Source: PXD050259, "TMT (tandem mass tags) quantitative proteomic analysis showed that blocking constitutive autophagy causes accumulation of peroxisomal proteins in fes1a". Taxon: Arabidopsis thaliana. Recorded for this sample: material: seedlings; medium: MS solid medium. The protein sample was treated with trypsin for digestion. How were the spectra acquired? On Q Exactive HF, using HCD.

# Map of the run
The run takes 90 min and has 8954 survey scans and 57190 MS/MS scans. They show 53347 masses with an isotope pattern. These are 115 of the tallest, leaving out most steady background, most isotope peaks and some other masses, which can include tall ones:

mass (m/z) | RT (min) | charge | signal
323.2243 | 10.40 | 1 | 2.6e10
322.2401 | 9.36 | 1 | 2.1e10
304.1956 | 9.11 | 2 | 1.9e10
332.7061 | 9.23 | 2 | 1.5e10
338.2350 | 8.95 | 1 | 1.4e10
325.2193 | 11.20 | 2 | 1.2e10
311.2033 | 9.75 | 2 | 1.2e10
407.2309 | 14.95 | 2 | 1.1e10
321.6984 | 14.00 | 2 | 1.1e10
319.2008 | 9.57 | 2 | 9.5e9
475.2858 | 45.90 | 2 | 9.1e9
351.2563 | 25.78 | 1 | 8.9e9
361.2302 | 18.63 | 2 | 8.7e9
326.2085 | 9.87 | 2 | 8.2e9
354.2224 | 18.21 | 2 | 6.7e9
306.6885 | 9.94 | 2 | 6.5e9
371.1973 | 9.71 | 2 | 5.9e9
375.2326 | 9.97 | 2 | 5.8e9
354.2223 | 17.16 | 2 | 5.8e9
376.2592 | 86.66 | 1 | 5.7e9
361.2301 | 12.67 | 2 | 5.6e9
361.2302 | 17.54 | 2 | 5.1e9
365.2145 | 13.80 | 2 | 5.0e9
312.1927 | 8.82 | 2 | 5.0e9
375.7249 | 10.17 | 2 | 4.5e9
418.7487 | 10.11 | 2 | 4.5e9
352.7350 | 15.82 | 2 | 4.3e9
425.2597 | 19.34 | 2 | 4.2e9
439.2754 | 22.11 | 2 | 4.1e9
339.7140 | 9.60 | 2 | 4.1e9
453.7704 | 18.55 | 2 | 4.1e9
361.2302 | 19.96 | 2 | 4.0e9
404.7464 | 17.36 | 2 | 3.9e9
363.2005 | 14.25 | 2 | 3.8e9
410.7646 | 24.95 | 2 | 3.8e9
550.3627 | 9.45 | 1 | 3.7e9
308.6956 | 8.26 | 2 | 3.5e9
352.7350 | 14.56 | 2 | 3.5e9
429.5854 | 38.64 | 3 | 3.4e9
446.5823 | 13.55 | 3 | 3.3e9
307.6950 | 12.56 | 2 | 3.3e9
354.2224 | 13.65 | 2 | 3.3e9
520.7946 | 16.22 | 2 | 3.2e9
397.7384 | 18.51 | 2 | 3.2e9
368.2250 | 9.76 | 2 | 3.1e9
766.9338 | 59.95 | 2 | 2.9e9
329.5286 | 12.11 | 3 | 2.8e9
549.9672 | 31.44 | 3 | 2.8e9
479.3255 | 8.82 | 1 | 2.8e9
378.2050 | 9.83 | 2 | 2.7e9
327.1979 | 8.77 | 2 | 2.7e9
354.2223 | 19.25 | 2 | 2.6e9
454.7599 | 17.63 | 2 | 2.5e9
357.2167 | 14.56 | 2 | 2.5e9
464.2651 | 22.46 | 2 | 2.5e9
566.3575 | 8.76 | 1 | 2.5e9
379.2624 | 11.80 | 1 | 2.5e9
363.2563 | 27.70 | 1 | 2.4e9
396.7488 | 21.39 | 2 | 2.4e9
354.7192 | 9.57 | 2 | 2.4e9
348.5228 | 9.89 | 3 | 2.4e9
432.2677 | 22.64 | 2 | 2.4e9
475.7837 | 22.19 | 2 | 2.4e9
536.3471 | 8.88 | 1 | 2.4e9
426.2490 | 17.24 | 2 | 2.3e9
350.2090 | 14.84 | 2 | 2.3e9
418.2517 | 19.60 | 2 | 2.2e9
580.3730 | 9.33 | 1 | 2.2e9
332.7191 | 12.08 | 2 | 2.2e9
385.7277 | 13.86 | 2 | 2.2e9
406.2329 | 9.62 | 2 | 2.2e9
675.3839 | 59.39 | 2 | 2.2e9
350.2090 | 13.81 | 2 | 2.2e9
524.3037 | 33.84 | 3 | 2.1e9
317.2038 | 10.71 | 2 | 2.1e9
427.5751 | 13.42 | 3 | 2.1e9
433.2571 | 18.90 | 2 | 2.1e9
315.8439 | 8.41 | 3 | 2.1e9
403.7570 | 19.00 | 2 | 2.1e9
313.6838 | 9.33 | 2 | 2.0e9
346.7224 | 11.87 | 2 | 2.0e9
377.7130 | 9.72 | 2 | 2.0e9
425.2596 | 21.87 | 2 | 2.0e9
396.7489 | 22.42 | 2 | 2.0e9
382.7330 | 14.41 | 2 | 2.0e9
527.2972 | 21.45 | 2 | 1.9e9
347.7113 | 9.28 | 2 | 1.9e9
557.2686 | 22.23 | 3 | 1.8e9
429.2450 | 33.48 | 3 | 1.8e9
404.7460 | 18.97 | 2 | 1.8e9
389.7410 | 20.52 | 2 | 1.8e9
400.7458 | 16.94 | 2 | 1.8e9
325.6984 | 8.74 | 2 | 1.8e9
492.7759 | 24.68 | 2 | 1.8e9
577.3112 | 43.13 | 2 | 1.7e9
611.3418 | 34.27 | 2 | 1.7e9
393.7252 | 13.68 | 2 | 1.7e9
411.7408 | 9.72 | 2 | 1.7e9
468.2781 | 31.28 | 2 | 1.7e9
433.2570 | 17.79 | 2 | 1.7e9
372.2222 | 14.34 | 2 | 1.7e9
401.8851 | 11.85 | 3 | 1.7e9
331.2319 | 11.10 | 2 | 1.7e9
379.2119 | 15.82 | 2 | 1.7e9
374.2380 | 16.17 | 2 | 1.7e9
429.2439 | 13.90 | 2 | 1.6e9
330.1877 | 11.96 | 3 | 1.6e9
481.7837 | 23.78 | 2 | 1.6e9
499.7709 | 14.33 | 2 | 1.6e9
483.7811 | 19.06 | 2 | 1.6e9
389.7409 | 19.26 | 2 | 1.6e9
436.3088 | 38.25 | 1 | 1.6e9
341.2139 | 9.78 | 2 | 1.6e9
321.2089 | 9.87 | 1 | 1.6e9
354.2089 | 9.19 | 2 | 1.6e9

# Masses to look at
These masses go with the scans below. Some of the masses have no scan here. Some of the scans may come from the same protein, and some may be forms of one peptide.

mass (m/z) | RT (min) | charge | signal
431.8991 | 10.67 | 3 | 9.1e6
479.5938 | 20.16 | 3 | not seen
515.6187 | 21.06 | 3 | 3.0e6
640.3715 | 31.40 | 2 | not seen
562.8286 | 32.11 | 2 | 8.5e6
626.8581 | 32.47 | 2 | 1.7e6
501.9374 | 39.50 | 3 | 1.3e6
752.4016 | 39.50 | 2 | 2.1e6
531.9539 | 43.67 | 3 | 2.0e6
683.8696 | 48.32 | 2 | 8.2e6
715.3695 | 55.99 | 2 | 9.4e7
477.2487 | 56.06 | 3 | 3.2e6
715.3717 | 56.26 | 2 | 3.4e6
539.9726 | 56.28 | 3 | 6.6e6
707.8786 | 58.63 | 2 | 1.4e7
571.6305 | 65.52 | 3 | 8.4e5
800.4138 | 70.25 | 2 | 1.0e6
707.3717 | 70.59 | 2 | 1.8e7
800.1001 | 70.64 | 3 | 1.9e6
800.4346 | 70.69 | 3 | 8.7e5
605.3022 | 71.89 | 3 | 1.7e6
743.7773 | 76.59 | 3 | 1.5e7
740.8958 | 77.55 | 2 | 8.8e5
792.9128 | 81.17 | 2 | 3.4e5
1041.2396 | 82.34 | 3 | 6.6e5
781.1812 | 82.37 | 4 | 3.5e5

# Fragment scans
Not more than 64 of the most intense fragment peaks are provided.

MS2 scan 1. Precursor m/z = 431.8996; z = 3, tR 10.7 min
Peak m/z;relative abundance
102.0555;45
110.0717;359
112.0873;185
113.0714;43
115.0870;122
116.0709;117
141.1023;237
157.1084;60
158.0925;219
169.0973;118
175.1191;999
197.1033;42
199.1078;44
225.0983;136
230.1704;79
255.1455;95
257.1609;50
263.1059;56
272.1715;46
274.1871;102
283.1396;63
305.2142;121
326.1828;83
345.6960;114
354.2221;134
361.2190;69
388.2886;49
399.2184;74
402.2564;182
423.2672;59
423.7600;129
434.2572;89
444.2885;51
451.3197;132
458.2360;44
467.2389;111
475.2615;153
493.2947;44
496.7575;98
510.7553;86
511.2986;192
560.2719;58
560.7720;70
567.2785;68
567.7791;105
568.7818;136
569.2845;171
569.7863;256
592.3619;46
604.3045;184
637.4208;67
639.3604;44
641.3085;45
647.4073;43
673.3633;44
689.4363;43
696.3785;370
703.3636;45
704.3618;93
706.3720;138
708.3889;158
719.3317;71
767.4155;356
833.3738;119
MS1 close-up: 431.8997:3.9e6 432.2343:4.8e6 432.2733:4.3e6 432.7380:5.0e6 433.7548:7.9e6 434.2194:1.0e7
Candidate: [+304.2071]-RNDENSVR
Confidence: 99%
What each peak is: {"imm. E": 102.0555, "imm. R-NH3": 112.0873, "y1-H2O+": 157.1084, "y1-NH3+": 158.0925, "y1+": 175.1191, "y2-NH3+": 257.1609, "y2+": 274.1871, "tag ion": 305.2142, "b3++": 345.6960, "y3+": 361.2190, "y4-NH3+": 458.2360, "b5++": 467.2389, "y4+": 475.2615, "b6++": 510.7553, "y5+": 604.3045, "b3-NH3+": 673.3633, "y6+": 719.3317, "y7+": 833.3738}

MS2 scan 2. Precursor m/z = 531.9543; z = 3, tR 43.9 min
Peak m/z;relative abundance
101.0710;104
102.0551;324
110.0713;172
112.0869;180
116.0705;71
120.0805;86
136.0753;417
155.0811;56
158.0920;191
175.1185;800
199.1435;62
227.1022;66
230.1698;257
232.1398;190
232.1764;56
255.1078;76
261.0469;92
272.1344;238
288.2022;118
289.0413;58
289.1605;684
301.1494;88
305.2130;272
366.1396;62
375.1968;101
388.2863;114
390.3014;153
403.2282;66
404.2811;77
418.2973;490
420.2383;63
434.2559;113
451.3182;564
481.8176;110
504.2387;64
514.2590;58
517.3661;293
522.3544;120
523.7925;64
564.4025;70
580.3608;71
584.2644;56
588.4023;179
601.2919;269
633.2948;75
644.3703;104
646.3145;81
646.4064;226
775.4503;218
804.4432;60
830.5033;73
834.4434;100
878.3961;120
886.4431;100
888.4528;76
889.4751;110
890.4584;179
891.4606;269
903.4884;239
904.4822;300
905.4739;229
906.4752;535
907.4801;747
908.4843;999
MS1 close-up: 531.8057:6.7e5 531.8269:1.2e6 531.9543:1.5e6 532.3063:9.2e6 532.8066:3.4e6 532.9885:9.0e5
Candidate: [+304.2071]-IVAQGGYPEAER
Confidence: 99%
What each peak is: {"imm. Q": 101.0710, "imm. E": 102.0551, "imm. R-NH3": 112.0869, "imm. Y": 136.0753, "y1-NH3+": 158.0920, "y1+": 175.1185, "y5++": 301.1494, "tag ion": 305.2130, "y3+": 375.1968, "a1+": 390.3014, "b1+": 418.2973, "y4+": 504.2387, "b2+": 517.3661, "y5-NH3+": 584.2644, "b3+": 588.4023, "y5+": 601.2919, "b6+": 830.5033, "y8+": 878.3961}

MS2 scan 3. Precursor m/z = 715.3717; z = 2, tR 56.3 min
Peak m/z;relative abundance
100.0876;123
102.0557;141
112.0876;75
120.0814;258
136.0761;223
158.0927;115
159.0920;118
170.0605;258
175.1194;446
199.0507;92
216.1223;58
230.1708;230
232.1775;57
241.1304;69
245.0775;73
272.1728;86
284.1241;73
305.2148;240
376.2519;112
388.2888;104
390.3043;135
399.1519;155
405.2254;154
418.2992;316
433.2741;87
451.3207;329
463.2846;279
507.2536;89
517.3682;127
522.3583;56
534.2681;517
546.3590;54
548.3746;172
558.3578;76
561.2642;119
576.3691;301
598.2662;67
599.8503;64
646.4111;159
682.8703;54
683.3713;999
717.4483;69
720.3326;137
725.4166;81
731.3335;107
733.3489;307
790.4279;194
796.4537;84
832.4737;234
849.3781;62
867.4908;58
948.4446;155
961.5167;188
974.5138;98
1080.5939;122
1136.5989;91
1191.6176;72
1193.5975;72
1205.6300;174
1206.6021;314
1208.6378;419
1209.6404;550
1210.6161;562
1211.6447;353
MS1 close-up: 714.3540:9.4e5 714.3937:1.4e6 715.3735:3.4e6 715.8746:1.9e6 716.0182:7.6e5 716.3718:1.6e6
Candidate: [+304.2071]-IVEADEFM[+15.9949]R
Confidence: 99%
What each peak is: {"imm. E": 102.0557, "imm. R-NH3": 112.0876, "imm. F": 120.0814, "y1-NH3+": 158.0927, "y1+": 175.1194, "tag ion": 305.2148, "a1+": 390.3043, "y3-CH4SO+": 405.2254, "b1+": 418.2992, "b2+": 517.3682, "y4-CH4SO+": 534.2681, "y4+": 598.2662, "b3+": 646.4111, "parent-CH4SO++": 683.3713, "b4+": 717.4483, "y6-CH4SO+": 720.3326, "b5+": 832.4737, "y7-CH4SO+": 849.3781, "y8-CH4SO+": 948.4446, "b6+": 961.5167, "b8-CH4SO+": 1191.6176}

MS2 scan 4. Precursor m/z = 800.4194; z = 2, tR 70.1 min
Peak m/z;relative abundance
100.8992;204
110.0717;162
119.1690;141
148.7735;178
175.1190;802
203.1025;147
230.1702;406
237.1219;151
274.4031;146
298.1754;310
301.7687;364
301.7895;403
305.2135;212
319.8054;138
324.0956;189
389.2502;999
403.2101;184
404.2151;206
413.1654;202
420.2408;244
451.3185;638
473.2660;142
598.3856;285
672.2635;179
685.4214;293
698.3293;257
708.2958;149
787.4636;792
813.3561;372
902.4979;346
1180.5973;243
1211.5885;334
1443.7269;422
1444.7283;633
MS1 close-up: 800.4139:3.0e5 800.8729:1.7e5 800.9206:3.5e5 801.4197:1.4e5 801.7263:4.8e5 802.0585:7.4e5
Candidate: [+304.2071]-DYDDGLIDITR
Confidence: 90%
What each peak is: {"y1+": 175.1190, "tag ion": 305.2135, "y3+": 389.2502, "b1+": 420.2408, "b3+": 698.3293, "y7+": 787.4636, "b4+": 813.3561, "y8+": 902.4979, "y10+": 1180.5973, "b8+": 1211.5885}

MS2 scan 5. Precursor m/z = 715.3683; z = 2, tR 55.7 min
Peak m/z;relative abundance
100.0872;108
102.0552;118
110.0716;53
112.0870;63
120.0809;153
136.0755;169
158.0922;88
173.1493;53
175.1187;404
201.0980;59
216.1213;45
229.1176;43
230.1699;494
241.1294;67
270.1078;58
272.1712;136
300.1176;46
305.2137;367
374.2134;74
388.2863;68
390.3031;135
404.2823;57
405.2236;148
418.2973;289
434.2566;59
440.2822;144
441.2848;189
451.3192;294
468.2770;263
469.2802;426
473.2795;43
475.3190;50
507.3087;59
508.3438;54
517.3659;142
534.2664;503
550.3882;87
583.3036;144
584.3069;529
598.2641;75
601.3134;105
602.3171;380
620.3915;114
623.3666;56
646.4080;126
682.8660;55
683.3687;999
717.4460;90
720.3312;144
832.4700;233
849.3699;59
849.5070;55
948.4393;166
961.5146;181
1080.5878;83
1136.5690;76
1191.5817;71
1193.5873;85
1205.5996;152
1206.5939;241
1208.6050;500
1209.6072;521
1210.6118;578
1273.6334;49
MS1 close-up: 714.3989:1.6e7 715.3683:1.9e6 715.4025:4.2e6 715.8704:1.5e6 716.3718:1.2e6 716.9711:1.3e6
Same precursor as scan 3. The peaks in common include scan 3's b1+, b2+, b3+, b4+, b5+, b6+, y1+ and y4+.
Candidate: [+304.2071]-IVEADEFM[+15.9949]R
Confidence: 99%
What each peak is: {"imm. E": 102.0552, "imm. R-NH3": 112.0870, "imm. F": 120.0809, "y1-NH3+": 158.0922, "y1+": 175.1187, "tag ion": 305.2137, "a1+": 390.3031, "y3-CH4SO+": 405.2236, "b1+": 418.2973, "b2+": 517.3659, "y4-CH4SO+": 534.2664, "y4+": 598.2641, "b3+": 646.4080, "parent-CH4SO++": 683.3687, "b4+": 717.4460, "y6-CH4SO+": 720.3312, "b5+": 832.4700, "y7-CH4SO+": 849.3699, "y8-CH4SO+": 948.4393, "b6+": 961.5146}

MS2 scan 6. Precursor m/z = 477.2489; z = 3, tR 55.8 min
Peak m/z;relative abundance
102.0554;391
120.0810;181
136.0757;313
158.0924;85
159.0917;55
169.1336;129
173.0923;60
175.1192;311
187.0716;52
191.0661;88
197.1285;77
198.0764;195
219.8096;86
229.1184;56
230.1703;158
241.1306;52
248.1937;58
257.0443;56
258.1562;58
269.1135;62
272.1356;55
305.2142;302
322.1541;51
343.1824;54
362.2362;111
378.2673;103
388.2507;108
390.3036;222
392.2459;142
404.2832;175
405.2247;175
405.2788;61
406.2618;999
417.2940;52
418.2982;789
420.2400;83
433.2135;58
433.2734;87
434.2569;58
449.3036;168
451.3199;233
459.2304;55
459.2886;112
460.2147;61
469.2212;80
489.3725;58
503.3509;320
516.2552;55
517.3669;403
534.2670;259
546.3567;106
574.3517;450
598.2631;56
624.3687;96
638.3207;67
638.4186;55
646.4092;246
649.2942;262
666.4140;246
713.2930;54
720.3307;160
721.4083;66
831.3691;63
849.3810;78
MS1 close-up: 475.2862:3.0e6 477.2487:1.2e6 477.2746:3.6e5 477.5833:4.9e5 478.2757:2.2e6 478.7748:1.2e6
The same neutral mass as scan 5, at another charge and at about the same time. Shared peaks include scan 5's b1+, b2+, b3+, y1+ and y4+.
Candidate: [+304.2071]-IVEADEFM[+15.9949]R
Confidence: 99%
What each peak is: {"imm. E": 102.0554, "imm. F": 120.0810, "y1-NH3+": 158.0924, "y1+": 175.1192, "y2-CH4SO+": 258.1562, "tag ion": 305.2142, "y2+": 322.1541, "a1+": 390.3036, "y3-CH4SO+": 405.2247, "b1+": 418.2982, "y3+": 469.2212, "a2+": 489.3725, "b2+": 517.3669, "y4-CH4SO+": 534.2670, "y4+": 598.2631, "b3+": 646.4092, "y5-CH4SO+": 649.2942, "y5+": 713.2930, "y6-CH4SO+": 720.3307}

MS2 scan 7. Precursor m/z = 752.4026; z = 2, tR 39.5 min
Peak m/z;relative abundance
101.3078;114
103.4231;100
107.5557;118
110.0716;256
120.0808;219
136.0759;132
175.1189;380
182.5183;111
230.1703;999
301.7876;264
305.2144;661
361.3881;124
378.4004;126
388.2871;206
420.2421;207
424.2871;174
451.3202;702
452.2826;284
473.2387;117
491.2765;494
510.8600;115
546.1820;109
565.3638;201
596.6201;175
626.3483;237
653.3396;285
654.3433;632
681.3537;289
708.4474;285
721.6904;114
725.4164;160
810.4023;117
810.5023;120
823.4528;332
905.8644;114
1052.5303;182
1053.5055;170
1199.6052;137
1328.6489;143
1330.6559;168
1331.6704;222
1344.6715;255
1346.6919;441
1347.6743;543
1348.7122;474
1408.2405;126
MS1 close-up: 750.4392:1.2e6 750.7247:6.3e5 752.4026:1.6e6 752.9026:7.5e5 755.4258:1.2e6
Candidate: [+304.2071]-FNDEENK[+304.2071]
Confidence: 95%
What each peak is: {"imm. F": 120.0808, "tag ion": 305.2144, "a1+": 424.2871, "y1+": 451.3202, "b1+": 452.2826, "y2+": 565.3638, "b3+": 681.3537, "b4+": 810.4023, "y4+": 823.4528, "y6+": 1052.5303}

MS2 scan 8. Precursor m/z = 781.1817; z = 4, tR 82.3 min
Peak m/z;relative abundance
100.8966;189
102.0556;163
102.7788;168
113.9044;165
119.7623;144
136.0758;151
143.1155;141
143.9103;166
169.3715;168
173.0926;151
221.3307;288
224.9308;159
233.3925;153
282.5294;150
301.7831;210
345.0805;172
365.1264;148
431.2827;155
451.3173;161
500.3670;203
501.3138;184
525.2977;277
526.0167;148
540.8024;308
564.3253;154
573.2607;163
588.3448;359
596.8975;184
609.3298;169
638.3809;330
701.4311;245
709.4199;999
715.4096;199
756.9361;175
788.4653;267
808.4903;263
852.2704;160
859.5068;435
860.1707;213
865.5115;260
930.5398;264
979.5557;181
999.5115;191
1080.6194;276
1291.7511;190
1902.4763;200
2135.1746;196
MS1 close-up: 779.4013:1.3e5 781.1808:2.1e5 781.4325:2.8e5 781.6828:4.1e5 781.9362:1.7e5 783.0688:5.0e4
Candidate: [+304.2071]-YGIAVGNTPGVLTETTAELAASLSLAAAR
Confidence: 90%
What each peak is: {"imm. E": 102.0556, "imm. Y": 136.0758, "TA internal": 173.0926, "y5+": 501.3138, "b2+": 525.2977, "y6+": 588.3448, "b3+": 638.3809, "y7+": 701.4311, "b4+": 709.4199, "y8+": 788.4653, "b5+": 808.4903, "y9+": 859.5068, "b6+": 865.5115, "y10+": 930.5398, "b7+": 979.5557}

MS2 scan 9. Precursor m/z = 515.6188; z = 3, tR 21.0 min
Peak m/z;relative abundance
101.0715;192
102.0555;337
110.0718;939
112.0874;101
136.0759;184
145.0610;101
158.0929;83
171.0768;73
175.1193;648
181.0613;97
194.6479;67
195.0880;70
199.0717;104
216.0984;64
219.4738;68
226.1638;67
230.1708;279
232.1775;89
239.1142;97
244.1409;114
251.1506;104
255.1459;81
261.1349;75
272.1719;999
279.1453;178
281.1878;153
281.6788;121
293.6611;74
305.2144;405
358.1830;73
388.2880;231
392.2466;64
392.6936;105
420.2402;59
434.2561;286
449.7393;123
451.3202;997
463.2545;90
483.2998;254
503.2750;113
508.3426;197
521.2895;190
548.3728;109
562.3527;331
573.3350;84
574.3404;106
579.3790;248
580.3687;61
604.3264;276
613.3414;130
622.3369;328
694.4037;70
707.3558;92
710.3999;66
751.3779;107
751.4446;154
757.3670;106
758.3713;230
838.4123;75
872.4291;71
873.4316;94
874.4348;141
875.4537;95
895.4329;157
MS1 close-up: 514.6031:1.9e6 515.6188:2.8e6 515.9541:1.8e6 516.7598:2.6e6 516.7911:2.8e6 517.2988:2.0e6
Candidate: [+304.2071]-ESTESGAQK[+304.2071]
Confidence: 99%
What each peak is: {"imm. Q": 101.0715, "imm. E": 102.0555, "SGA internal": 216.0984, "y1++": 226.1638, "y2-NH3++": 281.6788, "tag ion": 305.2144, "b1+": 434.2561, "y1+": 451.3202, "b2-H2O+": 503.2750, "b2+": 521.2895, "y2-NH3+": 562.3527, "y2+": 579.3790, "b3-H2O+": 604.3264, "b3+": 622.3369, "b4+": 751.3779, "b5+": 838.4123, "b6+": 895.4329}

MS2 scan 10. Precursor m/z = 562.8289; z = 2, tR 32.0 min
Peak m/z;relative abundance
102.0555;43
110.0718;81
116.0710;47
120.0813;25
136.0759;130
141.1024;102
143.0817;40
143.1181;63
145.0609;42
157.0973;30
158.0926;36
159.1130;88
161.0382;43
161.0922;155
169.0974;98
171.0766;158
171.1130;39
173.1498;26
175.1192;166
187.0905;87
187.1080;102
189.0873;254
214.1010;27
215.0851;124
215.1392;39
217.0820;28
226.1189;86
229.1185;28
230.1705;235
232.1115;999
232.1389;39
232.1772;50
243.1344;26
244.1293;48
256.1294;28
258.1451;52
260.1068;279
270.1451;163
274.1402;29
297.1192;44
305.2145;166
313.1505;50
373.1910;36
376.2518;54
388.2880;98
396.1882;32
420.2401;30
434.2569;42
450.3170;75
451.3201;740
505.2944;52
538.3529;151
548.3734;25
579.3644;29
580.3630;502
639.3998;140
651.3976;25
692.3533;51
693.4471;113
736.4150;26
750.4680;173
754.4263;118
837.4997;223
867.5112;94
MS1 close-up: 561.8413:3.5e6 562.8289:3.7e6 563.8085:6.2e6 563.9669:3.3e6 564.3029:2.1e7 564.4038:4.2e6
Candidate: TSVSGLEK[+304.2071]
Confidence: 99%
What each peak is: {"imm. E": 102.0555, "a2+": 161.0922, "b2-H2O+": 171.0766, "b2+": 189.0873, "VSG-H2O internal": 226.1189, "VSG internal": 244.1293, "SVS-H2O internal": 256.1294, "SGL internal": 258.1451, "b3-H2O+": 270.1451, "SVS internal": 274.1402, "tag ion": 305.2145, "y1+": 451.3201, "y2+": 580.3630, "y3+": 693.4471, "y4+": 750.4680, "y5+": 837.4997}

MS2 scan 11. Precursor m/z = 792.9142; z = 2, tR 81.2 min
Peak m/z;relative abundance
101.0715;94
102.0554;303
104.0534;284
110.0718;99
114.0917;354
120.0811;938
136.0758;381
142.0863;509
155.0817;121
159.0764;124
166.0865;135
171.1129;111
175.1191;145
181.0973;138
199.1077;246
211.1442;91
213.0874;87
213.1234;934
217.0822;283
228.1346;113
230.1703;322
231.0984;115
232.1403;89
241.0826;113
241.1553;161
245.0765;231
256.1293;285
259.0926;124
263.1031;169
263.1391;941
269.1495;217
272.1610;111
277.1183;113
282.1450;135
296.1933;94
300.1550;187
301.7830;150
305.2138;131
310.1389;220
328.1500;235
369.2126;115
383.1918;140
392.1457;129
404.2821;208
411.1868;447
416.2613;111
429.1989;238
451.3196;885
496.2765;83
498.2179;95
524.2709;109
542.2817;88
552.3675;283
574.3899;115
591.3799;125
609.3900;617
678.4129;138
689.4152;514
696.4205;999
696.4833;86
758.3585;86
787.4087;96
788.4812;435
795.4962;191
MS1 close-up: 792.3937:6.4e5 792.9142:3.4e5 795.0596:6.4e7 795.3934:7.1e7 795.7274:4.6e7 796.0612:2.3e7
Candidate: [+304.2071]-VGLDVFEEEPF
Confidence: 98%
What each peak is: {"imm. E": 102.0554, "imm. F": 120.0811, "y1+": 166.0865, "y2+": 263.1391, "tag ion": 305.2138, "b1+": 404.2821, "b3+": 574.3899, "b4+": 689.4152, "b5+": 788.4812}

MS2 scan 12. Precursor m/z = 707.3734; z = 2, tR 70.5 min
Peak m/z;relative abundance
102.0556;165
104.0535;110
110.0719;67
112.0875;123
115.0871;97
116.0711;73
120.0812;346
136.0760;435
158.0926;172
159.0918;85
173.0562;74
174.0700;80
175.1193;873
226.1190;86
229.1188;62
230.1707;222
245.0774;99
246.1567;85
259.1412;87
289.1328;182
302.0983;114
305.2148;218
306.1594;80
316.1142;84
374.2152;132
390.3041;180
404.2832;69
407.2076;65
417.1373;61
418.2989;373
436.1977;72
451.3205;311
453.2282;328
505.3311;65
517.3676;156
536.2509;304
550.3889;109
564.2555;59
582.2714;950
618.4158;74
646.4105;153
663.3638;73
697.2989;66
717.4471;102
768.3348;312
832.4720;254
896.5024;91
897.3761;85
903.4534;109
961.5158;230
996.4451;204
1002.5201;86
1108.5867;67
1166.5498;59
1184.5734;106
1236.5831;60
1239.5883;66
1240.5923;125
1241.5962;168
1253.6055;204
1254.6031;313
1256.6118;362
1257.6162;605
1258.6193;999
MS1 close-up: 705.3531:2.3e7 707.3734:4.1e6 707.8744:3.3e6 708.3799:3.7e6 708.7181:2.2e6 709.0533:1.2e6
Against scan 5, this peptide measures about 15.99 Da lighter. Recurring here: scan 5's b1+, b2+, b3+, b4+, b5+, b6+ and y1+. Shifted by that mass: that scan's y4+ to 582.2714.
Candidate: [+304.2071]-IVEADEFMR
Confidence: 99%
What each peak is: {"imm. E": 102.0556, "imm. M": 104.0535, "imm. R-NH3": 112.0875, "imm. F": 120.0812, "y1-NH3+": 158.0926, "y1+": 175.1193, "VE internal": 229.1188, "DE internal": 245.0774, "y2-NH3+": 289.1328, "tag ion": 305.2148, "y2+": 306.1594, "EAD internal": 316.1142, "a1+": 390.3041, "b1+": 418.2989, "y3-NH3+": 436.1977, "y3+": 453.2282, "b2+": 517.3676, "y4-H2O+": 564.2555, "y4+": 582.2714, "a3+": 618.4158, "b3+": 646.4105, "y5+": 697.2989, "b4+": 717.4471, "y6+": 768.3348, "b5+": 832.4720, "y7+": 897.3761, "b6+": 961.5158, "y8+": 996.4451, "b7+": 1108.5867}

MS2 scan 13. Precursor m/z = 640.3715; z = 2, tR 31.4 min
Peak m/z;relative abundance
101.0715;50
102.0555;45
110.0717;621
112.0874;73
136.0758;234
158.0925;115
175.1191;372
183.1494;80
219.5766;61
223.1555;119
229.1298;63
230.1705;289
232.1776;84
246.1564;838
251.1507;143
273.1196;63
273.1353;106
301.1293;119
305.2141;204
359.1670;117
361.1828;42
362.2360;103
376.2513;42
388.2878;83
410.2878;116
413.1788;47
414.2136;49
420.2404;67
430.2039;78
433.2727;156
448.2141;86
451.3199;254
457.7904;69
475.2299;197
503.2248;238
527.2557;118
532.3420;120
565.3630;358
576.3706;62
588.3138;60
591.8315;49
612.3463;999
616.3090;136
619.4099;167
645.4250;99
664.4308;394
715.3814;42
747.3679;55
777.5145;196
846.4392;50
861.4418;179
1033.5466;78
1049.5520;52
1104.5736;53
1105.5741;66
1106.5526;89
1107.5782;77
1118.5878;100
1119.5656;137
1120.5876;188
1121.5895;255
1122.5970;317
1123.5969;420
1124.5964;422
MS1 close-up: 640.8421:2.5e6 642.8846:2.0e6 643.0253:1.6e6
Candidate: TTYHLVNK[+304.2071]
Confidence: 99%
What each peak is: {"imm. H": 110.0717, "imm. Y": 136.0758, "tag ion": 305.2141, "YHL internal": 414.2136, "y1+": 451.3199, "y5++": 457.7904, "a4+": 475.2299, "b4+": 503.2248, "y2+": 565.3630, "a5+": 588.3138, "b5+": 616.3090, "y3+": 664.4308, "b6+": 715.3814, "y4+": 777.5145}

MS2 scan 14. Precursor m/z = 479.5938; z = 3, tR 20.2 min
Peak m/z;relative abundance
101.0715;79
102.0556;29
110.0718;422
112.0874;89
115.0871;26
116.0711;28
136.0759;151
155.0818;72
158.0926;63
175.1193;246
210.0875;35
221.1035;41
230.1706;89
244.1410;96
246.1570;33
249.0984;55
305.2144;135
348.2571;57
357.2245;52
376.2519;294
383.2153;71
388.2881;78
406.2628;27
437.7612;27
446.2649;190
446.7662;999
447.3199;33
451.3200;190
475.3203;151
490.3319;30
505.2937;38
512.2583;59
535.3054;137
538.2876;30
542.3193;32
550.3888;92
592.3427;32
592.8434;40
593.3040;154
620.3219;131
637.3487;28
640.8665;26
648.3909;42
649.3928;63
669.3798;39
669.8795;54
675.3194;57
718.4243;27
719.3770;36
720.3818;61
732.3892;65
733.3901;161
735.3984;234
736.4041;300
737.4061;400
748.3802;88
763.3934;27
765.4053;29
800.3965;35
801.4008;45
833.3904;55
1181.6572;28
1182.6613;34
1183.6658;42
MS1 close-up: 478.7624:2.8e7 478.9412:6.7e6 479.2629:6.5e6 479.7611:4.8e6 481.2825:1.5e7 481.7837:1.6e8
Candidate: [+304.2071]-AVQGTYEHAR as its M+1 isotope
Confidence: 99%
What each peak is: {"imm. Q": 101.0715, "imm. E": 102.0556, "imm. H": 110.0718, "imm. R-NH3": 112.0874, "imm. Y": 136.0759, "y1-NH3+": 158.0926, "y1+": 175.1193, "y2+": 246.1570, "tag ion": 305.2144, "a1+": 348.2571, "b1+": 376.2519, "y3+": 383.2153, "b2+": 475.3203, "y4+": 512.2583, "y5+": 675.3194, "y7+": 833.3904}

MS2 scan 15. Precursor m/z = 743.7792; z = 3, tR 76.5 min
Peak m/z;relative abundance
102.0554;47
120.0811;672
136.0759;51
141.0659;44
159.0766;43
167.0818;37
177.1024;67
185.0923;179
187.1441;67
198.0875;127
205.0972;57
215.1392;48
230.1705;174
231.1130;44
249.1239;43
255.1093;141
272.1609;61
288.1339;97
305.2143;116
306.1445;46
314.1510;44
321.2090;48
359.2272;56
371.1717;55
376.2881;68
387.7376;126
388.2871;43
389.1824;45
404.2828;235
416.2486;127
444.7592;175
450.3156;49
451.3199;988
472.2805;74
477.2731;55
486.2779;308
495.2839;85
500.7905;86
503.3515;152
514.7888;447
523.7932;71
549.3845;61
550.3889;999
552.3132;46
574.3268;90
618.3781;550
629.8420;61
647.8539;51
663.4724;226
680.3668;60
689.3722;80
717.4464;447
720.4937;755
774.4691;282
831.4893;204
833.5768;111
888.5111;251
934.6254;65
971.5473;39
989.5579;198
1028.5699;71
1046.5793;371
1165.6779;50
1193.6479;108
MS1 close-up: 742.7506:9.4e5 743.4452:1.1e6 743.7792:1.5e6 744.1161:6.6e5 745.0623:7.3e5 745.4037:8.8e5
Candidate: [+304.2071]-VVDVGGGTGFTTLGIVK[+304.2071] as its M+1 isotope
Confidence: 99%
What each peak is: {"imm. F": 120.0811, "GT-H2O internal": 141.0659, "GT internal": 159.0766, "GF-CO internal": 177.1024, "TL-CO internal": 187.1441, "GF internal": 205.0972, "TL internal": 215.1392, "FT-H2O internal": 231.1130, "FT internal": 249.1239, "TLG internal": 272.1609, "TGF-H2O internal": 288.1339, "tag ion": 305.2143, "TGF internal": 306.1445, "a1+": 376.2881, "b1+": 404.2828, "y1+": 451.3199, "b2+": 503.3515, "y2+": 550.3889, "b3+": 618.3781, "y3+": 663.4724, "b4+": 717.4464, "y4+": 720.4937, "b5+": 774.4691, "b6+": 831.4893, "y5+": 833.5768, "b7+": 888.5111, "y6+": 934.6254, "b8-H2O+": 971.5473, "b8+": 989.5579, "b9-H2O+": 1028.5699, "b9+": 1046.5793, "b10+": 1193.6479}

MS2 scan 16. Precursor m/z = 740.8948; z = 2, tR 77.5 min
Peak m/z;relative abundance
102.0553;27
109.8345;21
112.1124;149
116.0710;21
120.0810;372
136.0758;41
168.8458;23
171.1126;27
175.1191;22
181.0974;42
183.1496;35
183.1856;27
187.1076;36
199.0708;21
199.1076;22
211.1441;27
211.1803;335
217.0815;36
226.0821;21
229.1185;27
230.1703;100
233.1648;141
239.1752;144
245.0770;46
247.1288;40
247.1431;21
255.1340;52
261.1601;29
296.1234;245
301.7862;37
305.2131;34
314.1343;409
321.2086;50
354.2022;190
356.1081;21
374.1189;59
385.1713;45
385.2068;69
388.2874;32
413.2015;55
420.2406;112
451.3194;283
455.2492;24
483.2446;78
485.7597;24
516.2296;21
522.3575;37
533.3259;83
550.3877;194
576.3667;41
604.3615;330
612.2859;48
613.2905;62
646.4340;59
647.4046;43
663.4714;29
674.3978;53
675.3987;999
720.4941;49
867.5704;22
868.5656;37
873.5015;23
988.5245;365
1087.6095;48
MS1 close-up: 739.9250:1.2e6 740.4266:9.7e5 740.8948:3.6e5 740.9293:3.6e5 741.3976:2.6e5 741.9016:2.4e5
Candidate: [+304.2071]-DLAAPTDVFID
Confidence: 99%
What each peak is: {"imm. F": 120.0810, "y2-H2O+": 229.1185, "y2+": 247.1288, "PTD-H2O internal": 296.1234, "tag ion": 305.2131, "PTD internal": 314.1343, "APTD internal": 385.1713, "PTDV internal": 413.2015, "b1+": 420.2406, "b2+": 533.3259, "a3+": 576.3667, "b3+": 604.3615, "a4+": 647.4046, "b4+": 675.3987, "b6+": 873.5015, "b7+": 988.5245}

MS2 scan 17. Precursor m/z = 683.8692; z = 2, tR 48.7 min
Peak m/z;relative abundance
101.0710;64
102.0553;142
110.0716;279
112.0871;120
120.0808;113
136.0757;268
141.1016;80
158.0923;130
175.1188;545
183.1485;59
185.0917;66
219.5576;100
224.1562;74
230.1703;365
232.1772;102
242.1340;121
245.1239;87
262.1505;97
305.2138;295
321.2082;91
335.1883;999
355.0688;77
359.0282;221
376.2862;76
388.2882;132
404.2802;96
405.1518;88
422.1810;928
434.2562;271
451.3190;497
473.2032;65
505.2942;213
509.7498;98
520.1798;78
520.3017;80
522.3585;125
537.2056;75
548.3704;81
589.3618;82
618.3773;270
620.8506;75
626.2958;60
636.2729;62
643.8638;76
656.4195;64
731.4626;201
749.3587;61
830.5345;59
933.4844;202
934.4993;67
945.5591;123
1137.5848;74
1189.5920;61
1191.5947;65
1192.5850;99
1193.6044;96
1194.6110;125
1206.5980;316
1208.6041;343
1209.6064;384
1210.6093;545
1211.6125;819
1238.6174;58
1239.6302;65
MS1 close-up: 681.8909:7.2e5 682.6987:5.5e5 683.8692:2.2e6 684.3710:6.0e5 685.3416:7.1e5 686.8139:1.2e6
Candidate: [+304.2071]-EAILVN[+0.9840]C[+57.0215]SR
Confidence: 99%
What each peak is: {"imm. E": 102.0553, "imm. R-NH3": 112.0871, "y1-NH3+": 158.0923, "y1+": 175.1188, "y2-NH3+": 245.1239, "y2+": 262.1505, "tag ion": 305.2138, "y3-NH3+": 405.1518, "y3+": 422.1810, "b1+": 434.2562, "b2+": 505.2942, "y4-NH3+": 520.1798, "y4+": 537.2056, "b3+": 618.3773, "y5+": 636.2729, "b4+": 731.4626, "y6+": 749.3587, "b5+": 830.5345, "y8+": 933.4844, "b6+": 945.5591}

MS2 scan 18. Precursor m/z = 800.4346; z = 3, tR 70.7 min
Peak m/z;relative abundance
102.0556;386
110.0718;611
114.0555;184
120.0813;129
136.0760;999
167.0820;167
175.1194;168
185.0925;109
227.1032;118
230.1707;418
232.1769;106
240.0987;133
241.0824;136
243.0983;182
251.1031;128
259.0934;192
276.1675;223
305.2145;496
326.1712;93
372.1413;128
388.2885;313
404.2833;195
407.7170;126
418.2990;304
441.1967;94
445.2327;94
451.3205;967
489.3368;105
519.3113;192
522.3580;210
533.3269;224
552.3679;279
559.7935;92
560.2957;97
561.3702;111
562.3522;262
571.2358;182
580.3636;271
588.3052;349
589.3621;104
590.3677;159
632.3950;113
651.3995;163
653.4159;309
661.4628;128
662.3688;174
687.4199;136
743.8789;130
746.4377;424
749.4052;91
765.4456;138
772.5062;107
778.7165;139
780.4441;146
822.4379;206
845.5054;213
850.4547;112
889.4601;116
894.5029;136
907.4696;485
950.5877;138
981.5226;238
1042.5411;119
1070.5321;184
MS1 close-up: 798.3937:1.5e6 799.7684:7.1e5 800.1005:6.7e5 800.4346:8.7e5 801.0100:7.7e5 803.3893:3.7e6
Candidate: [+304.2071]-LAFEESHGVETLEEAK[+304.2071] as its M+2 isotope
Confidence: 99%
What each peak is: {"imm. E": 102.0556, "imm. H": 110.0718, "imm. F": 120.0813, "tag ion": 305.2145, "b1+": 418.2990, "y1+": 451.3205, "b2+": 489.3368, "y2+": 522.3580, "b7++": 559.7935, "b7++ isotope": 560.2957, "b8++": 588.3052, "y3+": 651.3995, "b11-H2O++": 743.8789, "b4+": 765.4456, "y4+": 780.4441, "b6+": 981.5226}

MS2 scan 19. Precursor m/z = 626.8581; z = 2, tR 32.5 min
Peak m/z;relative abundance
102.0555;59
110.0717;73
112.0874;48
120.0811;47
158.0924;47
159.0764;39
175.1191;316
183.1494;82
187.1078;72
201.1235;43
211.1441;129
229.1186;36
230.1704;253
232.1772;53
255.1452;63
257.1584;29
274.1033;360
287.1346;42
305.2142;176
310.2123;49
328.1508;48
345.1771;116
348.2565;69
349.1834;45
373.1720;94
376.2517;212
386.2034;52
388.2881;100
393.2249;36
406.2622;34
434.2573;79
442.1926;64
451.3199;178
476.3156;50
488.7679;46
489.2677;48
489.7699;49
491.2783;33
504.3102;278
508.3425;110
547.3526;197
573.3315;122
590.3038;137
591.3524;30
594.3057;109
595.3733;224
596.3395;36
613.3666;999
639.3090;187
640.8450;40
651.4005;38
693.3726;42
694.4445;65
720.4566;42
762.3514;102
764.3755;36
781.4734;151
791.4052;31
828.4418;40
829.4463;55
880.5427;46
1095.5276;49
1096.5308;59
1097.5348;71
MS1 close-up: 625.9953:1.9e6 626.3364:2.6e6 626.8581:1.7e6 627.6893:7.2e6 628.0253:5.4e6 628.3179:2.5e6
Candidate: TGDVVSVSGK[+304.2071]
Confidence: 99%
What each peak is: {"b2+": 159.0764, "b3+": 274.1033, "tag ion": 305.2142, "a4+": 345.1771, "b4+": 373.1720, "y1+": 451.3199, "y2+": 508.3425, "y3+": 595.3733, "y4+": 694.4445, "y5+": 781.4734, "y6+": 880.5427}

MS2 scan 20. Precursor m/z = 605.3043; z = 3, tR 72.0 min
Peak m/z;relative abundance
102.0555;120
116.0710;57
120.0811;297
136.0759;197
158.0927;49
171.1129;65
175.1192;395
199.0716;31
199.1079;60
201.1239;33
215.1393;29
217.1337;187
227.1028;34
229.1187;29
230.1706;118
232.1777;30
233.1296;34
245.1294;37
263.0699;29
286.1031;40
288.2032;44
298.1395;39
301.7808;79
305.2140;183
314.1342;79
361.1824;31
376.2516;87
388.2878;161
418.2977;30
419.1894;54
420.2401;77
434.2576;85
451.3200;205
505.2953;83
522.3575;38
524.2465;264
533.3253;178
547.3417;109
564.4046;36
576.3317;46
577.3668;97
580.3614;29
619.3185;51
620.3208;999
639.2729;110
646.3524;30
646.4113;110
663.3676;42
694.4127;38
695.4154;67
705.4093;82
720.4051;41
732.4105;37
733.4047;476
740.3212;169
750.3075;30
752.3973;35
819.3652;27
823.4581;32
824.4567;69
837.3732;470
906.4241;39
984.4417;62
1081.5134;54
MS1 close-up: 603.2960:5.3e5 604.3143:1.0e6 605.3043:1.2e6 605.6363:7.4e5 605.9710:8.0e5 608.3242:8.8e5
Candidate: [+304.2071]-AEDLPFPTDYADR
Confidence: 99%
What each peak is: {"imm. E": 102.0555, "imm. F": 120.0811, "imm. Y": 136.0759, "y1-NH3+": 158.0927, "PT-CO internal": 171.1129, "y1+": 175.1192, "PT internal": 199.1079, "DL-CO internal": 201.1239, "PF-CO internal": 217.1337, "DL internal": 229.1187, "PF internal": 245.1294, "tag ion": 305.2140, "PTD internal": 314.1342, "y3+": 361.1824, "b1+": 376.2516, "y7++": 419.1894, "b2+": 505.2953, "y4+": 524.2465, "b3+": 620.3208, "y5+": 639.2729, "a4+": 705.4093, "b4+": 733.4047, "y6+": 740.3212, "y7-H2O+": 819.3652, "y7+": 837.3732, "y8+": 984.4417}

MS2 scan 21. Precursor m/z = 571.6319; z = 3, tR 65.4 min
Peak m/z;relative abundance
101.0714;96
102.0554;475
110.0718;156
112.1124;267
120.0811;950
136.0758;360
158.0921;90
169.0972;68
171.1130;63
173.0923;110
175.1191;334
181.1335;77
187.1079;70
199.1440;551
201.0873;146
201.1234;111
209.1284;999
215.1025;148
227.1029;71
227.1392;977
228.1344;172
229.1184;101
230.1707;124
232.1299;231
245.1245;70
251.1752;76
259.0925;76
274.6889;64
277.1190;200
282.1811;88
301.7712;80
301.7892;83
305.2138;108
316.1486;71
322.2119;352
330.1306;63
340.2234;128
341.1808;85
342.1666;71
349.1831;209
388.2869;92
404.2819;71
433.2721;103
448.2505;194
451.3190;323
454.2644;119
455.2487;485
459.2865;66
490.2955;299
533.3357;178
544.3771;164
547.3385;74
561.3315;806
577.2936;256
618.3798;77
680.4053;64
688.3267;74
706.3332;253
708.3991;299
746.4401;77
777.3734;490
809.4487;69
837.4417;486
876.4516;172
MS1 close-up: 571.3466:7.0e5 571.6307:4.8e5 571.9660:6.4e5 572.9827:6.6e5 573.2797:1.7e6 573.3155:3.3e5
Candidate: [+304.2071]-QGAFEVAEEVSSR
Confidence: 99%
What each peak is: {"imm. Q": 101.0714, "imm. E": 102.0554, "imm. F": 120.0811, "y1-NH3+": 158.0921, "y1+": 175.1191, "y2-NH3+": 245.1245, "tag ion": 305.2138, "EVS internal": 316.1486, "AEE internal": 330.1306, "y3+": 349.1831, "b1+": 433.2721, "y4+": 448.2505, "b2+": 490.2955, "a3+": 533.3357, "b3+": 561.3315, "y5+": 577.2936, "a4+": 680.4053, "y6-H2O+": 688.3267, "y6+": 706.3332, "b4+": 708.3991, "y7+": 777.3734, "a5+": 809.4487, "b5+": 837.4417}

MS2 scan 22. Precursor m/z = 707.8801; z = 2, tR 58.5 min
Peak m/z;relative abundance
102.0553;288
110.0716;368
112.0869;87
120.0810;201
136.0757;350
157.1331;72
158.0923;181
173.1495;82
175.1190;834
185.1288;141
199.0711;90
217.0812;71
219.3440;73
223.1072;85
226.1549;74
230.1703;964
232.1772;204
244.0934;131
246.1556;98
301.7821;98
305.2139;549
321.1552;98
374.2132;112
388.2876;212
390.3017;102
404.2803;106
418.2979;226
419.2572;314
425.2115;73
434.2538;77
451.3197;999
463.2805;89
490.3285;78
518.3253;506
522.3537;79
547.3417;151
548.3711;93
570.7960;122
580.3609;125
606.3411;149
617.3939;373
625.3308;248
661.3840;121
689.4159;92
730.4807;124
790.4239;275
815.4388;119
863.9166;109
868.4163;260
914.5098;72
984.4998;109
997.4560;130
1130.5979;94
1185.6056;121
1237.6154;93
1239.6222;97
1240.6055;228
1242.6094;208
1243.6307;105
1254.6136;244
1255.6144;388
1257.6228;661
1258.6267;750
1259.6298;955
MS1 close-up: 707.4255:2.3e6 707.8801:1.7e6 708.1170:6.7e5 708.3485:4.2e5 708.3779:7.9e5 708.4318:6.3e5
Candidate: [+304.2071]-LENELSSYR
Confidence: 99%
What each peak is: {"imm. E": 102.0553, "imm. R-NH3": 112.0869, "imm. Y": 136.0757, "y1-NH3+": 158.0923, "y1+": 175.1190, "tag ion": 305.2139, "y2-NH3+": 321.1552, "a1+": 390.3017, "b1+": 418.2979, "y3+": 425.2115, "b2+": 547.3417, "y5+": 625.3308, "b3+": 661.3840, "b4+": 790.4239, "y7+": 868.4163, "y8+": 997.4560}

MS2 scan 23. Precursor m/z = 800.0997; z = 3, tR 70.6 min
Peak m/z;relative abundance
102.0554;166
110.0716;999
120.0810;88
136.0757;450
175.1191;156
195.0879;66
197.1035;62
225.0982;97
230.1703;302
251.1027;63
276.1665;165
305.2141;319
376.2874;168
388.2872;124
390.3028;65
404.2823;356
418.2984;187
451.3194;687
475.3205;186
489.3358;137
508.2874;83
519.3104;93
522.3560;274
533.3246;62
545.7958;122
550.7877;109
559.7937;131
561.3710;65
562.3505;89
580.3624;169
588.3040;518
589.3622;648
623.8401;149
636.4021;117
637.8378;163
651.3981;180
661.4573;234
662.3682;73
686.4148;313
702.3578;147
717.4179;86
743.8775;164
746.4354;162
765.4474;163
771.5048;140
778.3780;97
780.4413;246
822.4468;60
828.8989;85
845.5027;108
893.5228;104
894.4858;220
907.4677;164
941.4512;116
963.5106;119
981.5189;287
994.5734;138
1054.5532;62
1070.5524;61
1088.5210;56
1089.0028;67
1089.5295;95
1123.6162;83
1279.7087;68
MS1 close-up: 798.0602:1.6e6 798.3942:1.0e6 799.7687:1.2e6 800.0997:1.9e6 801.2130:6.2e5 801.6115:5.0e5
Candidate: [+304.2071]-LAFEESHGVETLEEAK[+304.2071] as its M+1 isotope
Confidence: 99%
What each peak is: {"imm. E": 102.0554, "imm. H": 110.0716, "imm. F": 120.0810, "HG internal": 195.0879, "SH-CO internal": 197.1035, "SH internal": 225.0982, "tag ion": 305.2141, "a1+": 390.3028, "b1+": 418.2984, "y1+": 451.3194, "b2+": 489.3358, "y2+": 522.3560, "b7-H2O++": 550.7877, "b7++": 559.7937, "b8++": 588.3040, "b3+": 636.4021, "b9++": 637.8378, "y3+": 651.3981, "b10++": 702.3578, "b11-H2O++": 743.8775, "b4+": 765.4474, "y4+": 780.4413, "y5+": 893.5228, "b5+": 894.4858, "b6-H2O+": 963.5106, "b6+": 981.5189, "y6+": 994.5734, "y7+": 1123.6162, "y9+": 1279.7087}

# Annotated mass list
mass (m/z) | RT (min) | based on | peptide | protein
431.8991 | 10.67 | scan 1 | [+304.2071]-RNDENSVR | EIF3G1
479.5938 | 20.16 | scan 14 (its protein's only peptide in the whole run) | [+304.2071]-AVQGTYEHAR as its M+1 isotope | ECP63 (rests on one peptide)
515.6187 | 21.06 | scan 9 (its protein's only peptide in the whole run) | [+304.2071]-ESTESGAQK[+304.2071] | ECP63 (rests on one peptide)
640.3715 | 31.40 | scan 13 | TTYHLVNK[+304.2071] | HPR
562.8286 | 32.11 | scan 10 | TSVSGLEK[+304.2071] | CSN1
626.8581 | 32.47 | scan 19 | TGDVVSVSGK[+304.2071] | hypothetical protein (A0A7G2E1W3)
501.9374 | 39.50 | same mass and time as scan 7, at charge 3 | [+304.2071]-FNDEENK[+304.2071] | EIF3G1
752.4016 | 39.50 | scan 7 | [+304.2071]-FNDEENK[+304.2071] | EIF3G1
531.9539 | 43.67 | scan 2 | [+304.2071]-IVAQGGYPEAER | hypothetical protein (A0A7G2E1W3)
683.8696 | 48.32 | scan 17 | [+304.2071]-EAILVN[+0.9840]C[+57.0215]SR | HPR
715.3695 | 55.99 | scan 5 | [+304.2071]-IVEADEFM[+15.9949]R | HPR
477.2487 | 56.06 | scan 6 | [+304.2071]-IVEADEFM[+15.9949]R | HPR
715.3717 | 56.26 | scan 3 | [+304.2071]-IVEADEFM[+15.9949]R | HPR
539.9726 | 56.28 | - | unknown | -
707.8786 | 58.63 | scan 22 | [+304.2071]-LENELSSYR | CSN1
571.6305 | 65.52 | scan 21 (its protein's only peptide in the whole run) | [+304.2071]-QGAFEVAEEVSSR | XYLT (rests on one peptide)
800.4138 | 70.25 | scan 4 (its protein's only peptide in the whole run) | [+304.2071]-DYDDGLIDITR | T26I12.20 (rests on one peptide)
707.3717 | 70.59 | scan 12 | [+304.2071]-IVEADEFMR | HPR
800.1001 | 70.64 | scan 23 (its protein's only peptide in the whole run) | [+304.2071]-LAFEESHGVETLEEAK[+304.2071] as its M+1 isotope | hypothetical protein (A0A7G2DZW6) (rests on one peptide)
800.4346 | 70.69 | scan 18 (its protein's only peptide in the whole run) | [+304.2071]-LAFEESHGVETLEEAK[+304.2071] as its M+2 isotope | hypothetical protein (A0A7G2DZW6) (rests on one peptide)
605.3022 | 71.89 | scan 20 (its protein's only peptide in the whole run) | [+304.2071]-AEDLPFPTDYADR | VTE3 (rests on one peptide)
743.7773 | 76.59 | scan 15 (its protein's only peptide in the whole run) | [+304.2071]-VVDVGGGTGFTTLGIVK[+304.2071] as its M+1 isotope | VTE3 (rests on one peptide)
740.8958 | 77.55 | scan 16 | [+304.2071]-DLAAPTDVFID | EIF3G1
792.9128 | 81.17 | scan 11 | [+304.2071]-VGLDVFEEEPF | HPR
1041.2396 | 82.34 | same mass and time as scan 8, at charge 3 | [+304.2071]-YGIAVGNTPGVLTETTAELAASLSLAAAR | HPR
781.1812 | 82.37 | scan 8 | [+304.2071]-YGIAVGNTPGVLTETTAELAASLSLAAAR | HPR

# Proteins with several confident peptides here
- Scans 1, 7 and 16: 3 peptides of Eukaryotic translation initiation factor 3 subunit G (EIF3G1, F4J6A1). These scans cover residues 48-54, 184-194 and 236-243 of its 321 residues.
- Scans 2 and 19: 2 peptides of hypothetical protein (AT9943_LOCUS3775, A0A7G2E1W3). These scans cover residues 573-584 and 727-736 of its 760 residues.
- Scans 3, 5, 6, 8, 11, 12, 13 and 17: 5 peptides of Glycerate dehydrogenase HPR, peroxisomal (HPR, Q9C9W5). These scans cover residues 108-136, 138-146, 249-256, 265-273 and 294-304 of its 386 residues.
- Scans 9 and 14: 2 peptides of Late embryogenesis abundant protein ECP63 (ECP63, Q9SKP0). These scans cover residues 61-70 and 338-346 of its 448 residues.
- Scans 10 and 22: 2 peptides of COP9 signalosome complex subunit 1 (CSN1, P45432). These scans cover residues 122-130 and 364-371 of its 441 residues.
- Scans 15 and 20: 2 peptides of 2-methyl-6-phytyl-1,4-hydroquinone methyltransferase, chloroplastic (VTE3, Q9LY74). These scans cover residues 114-130 and 166-178 of its 338 residues.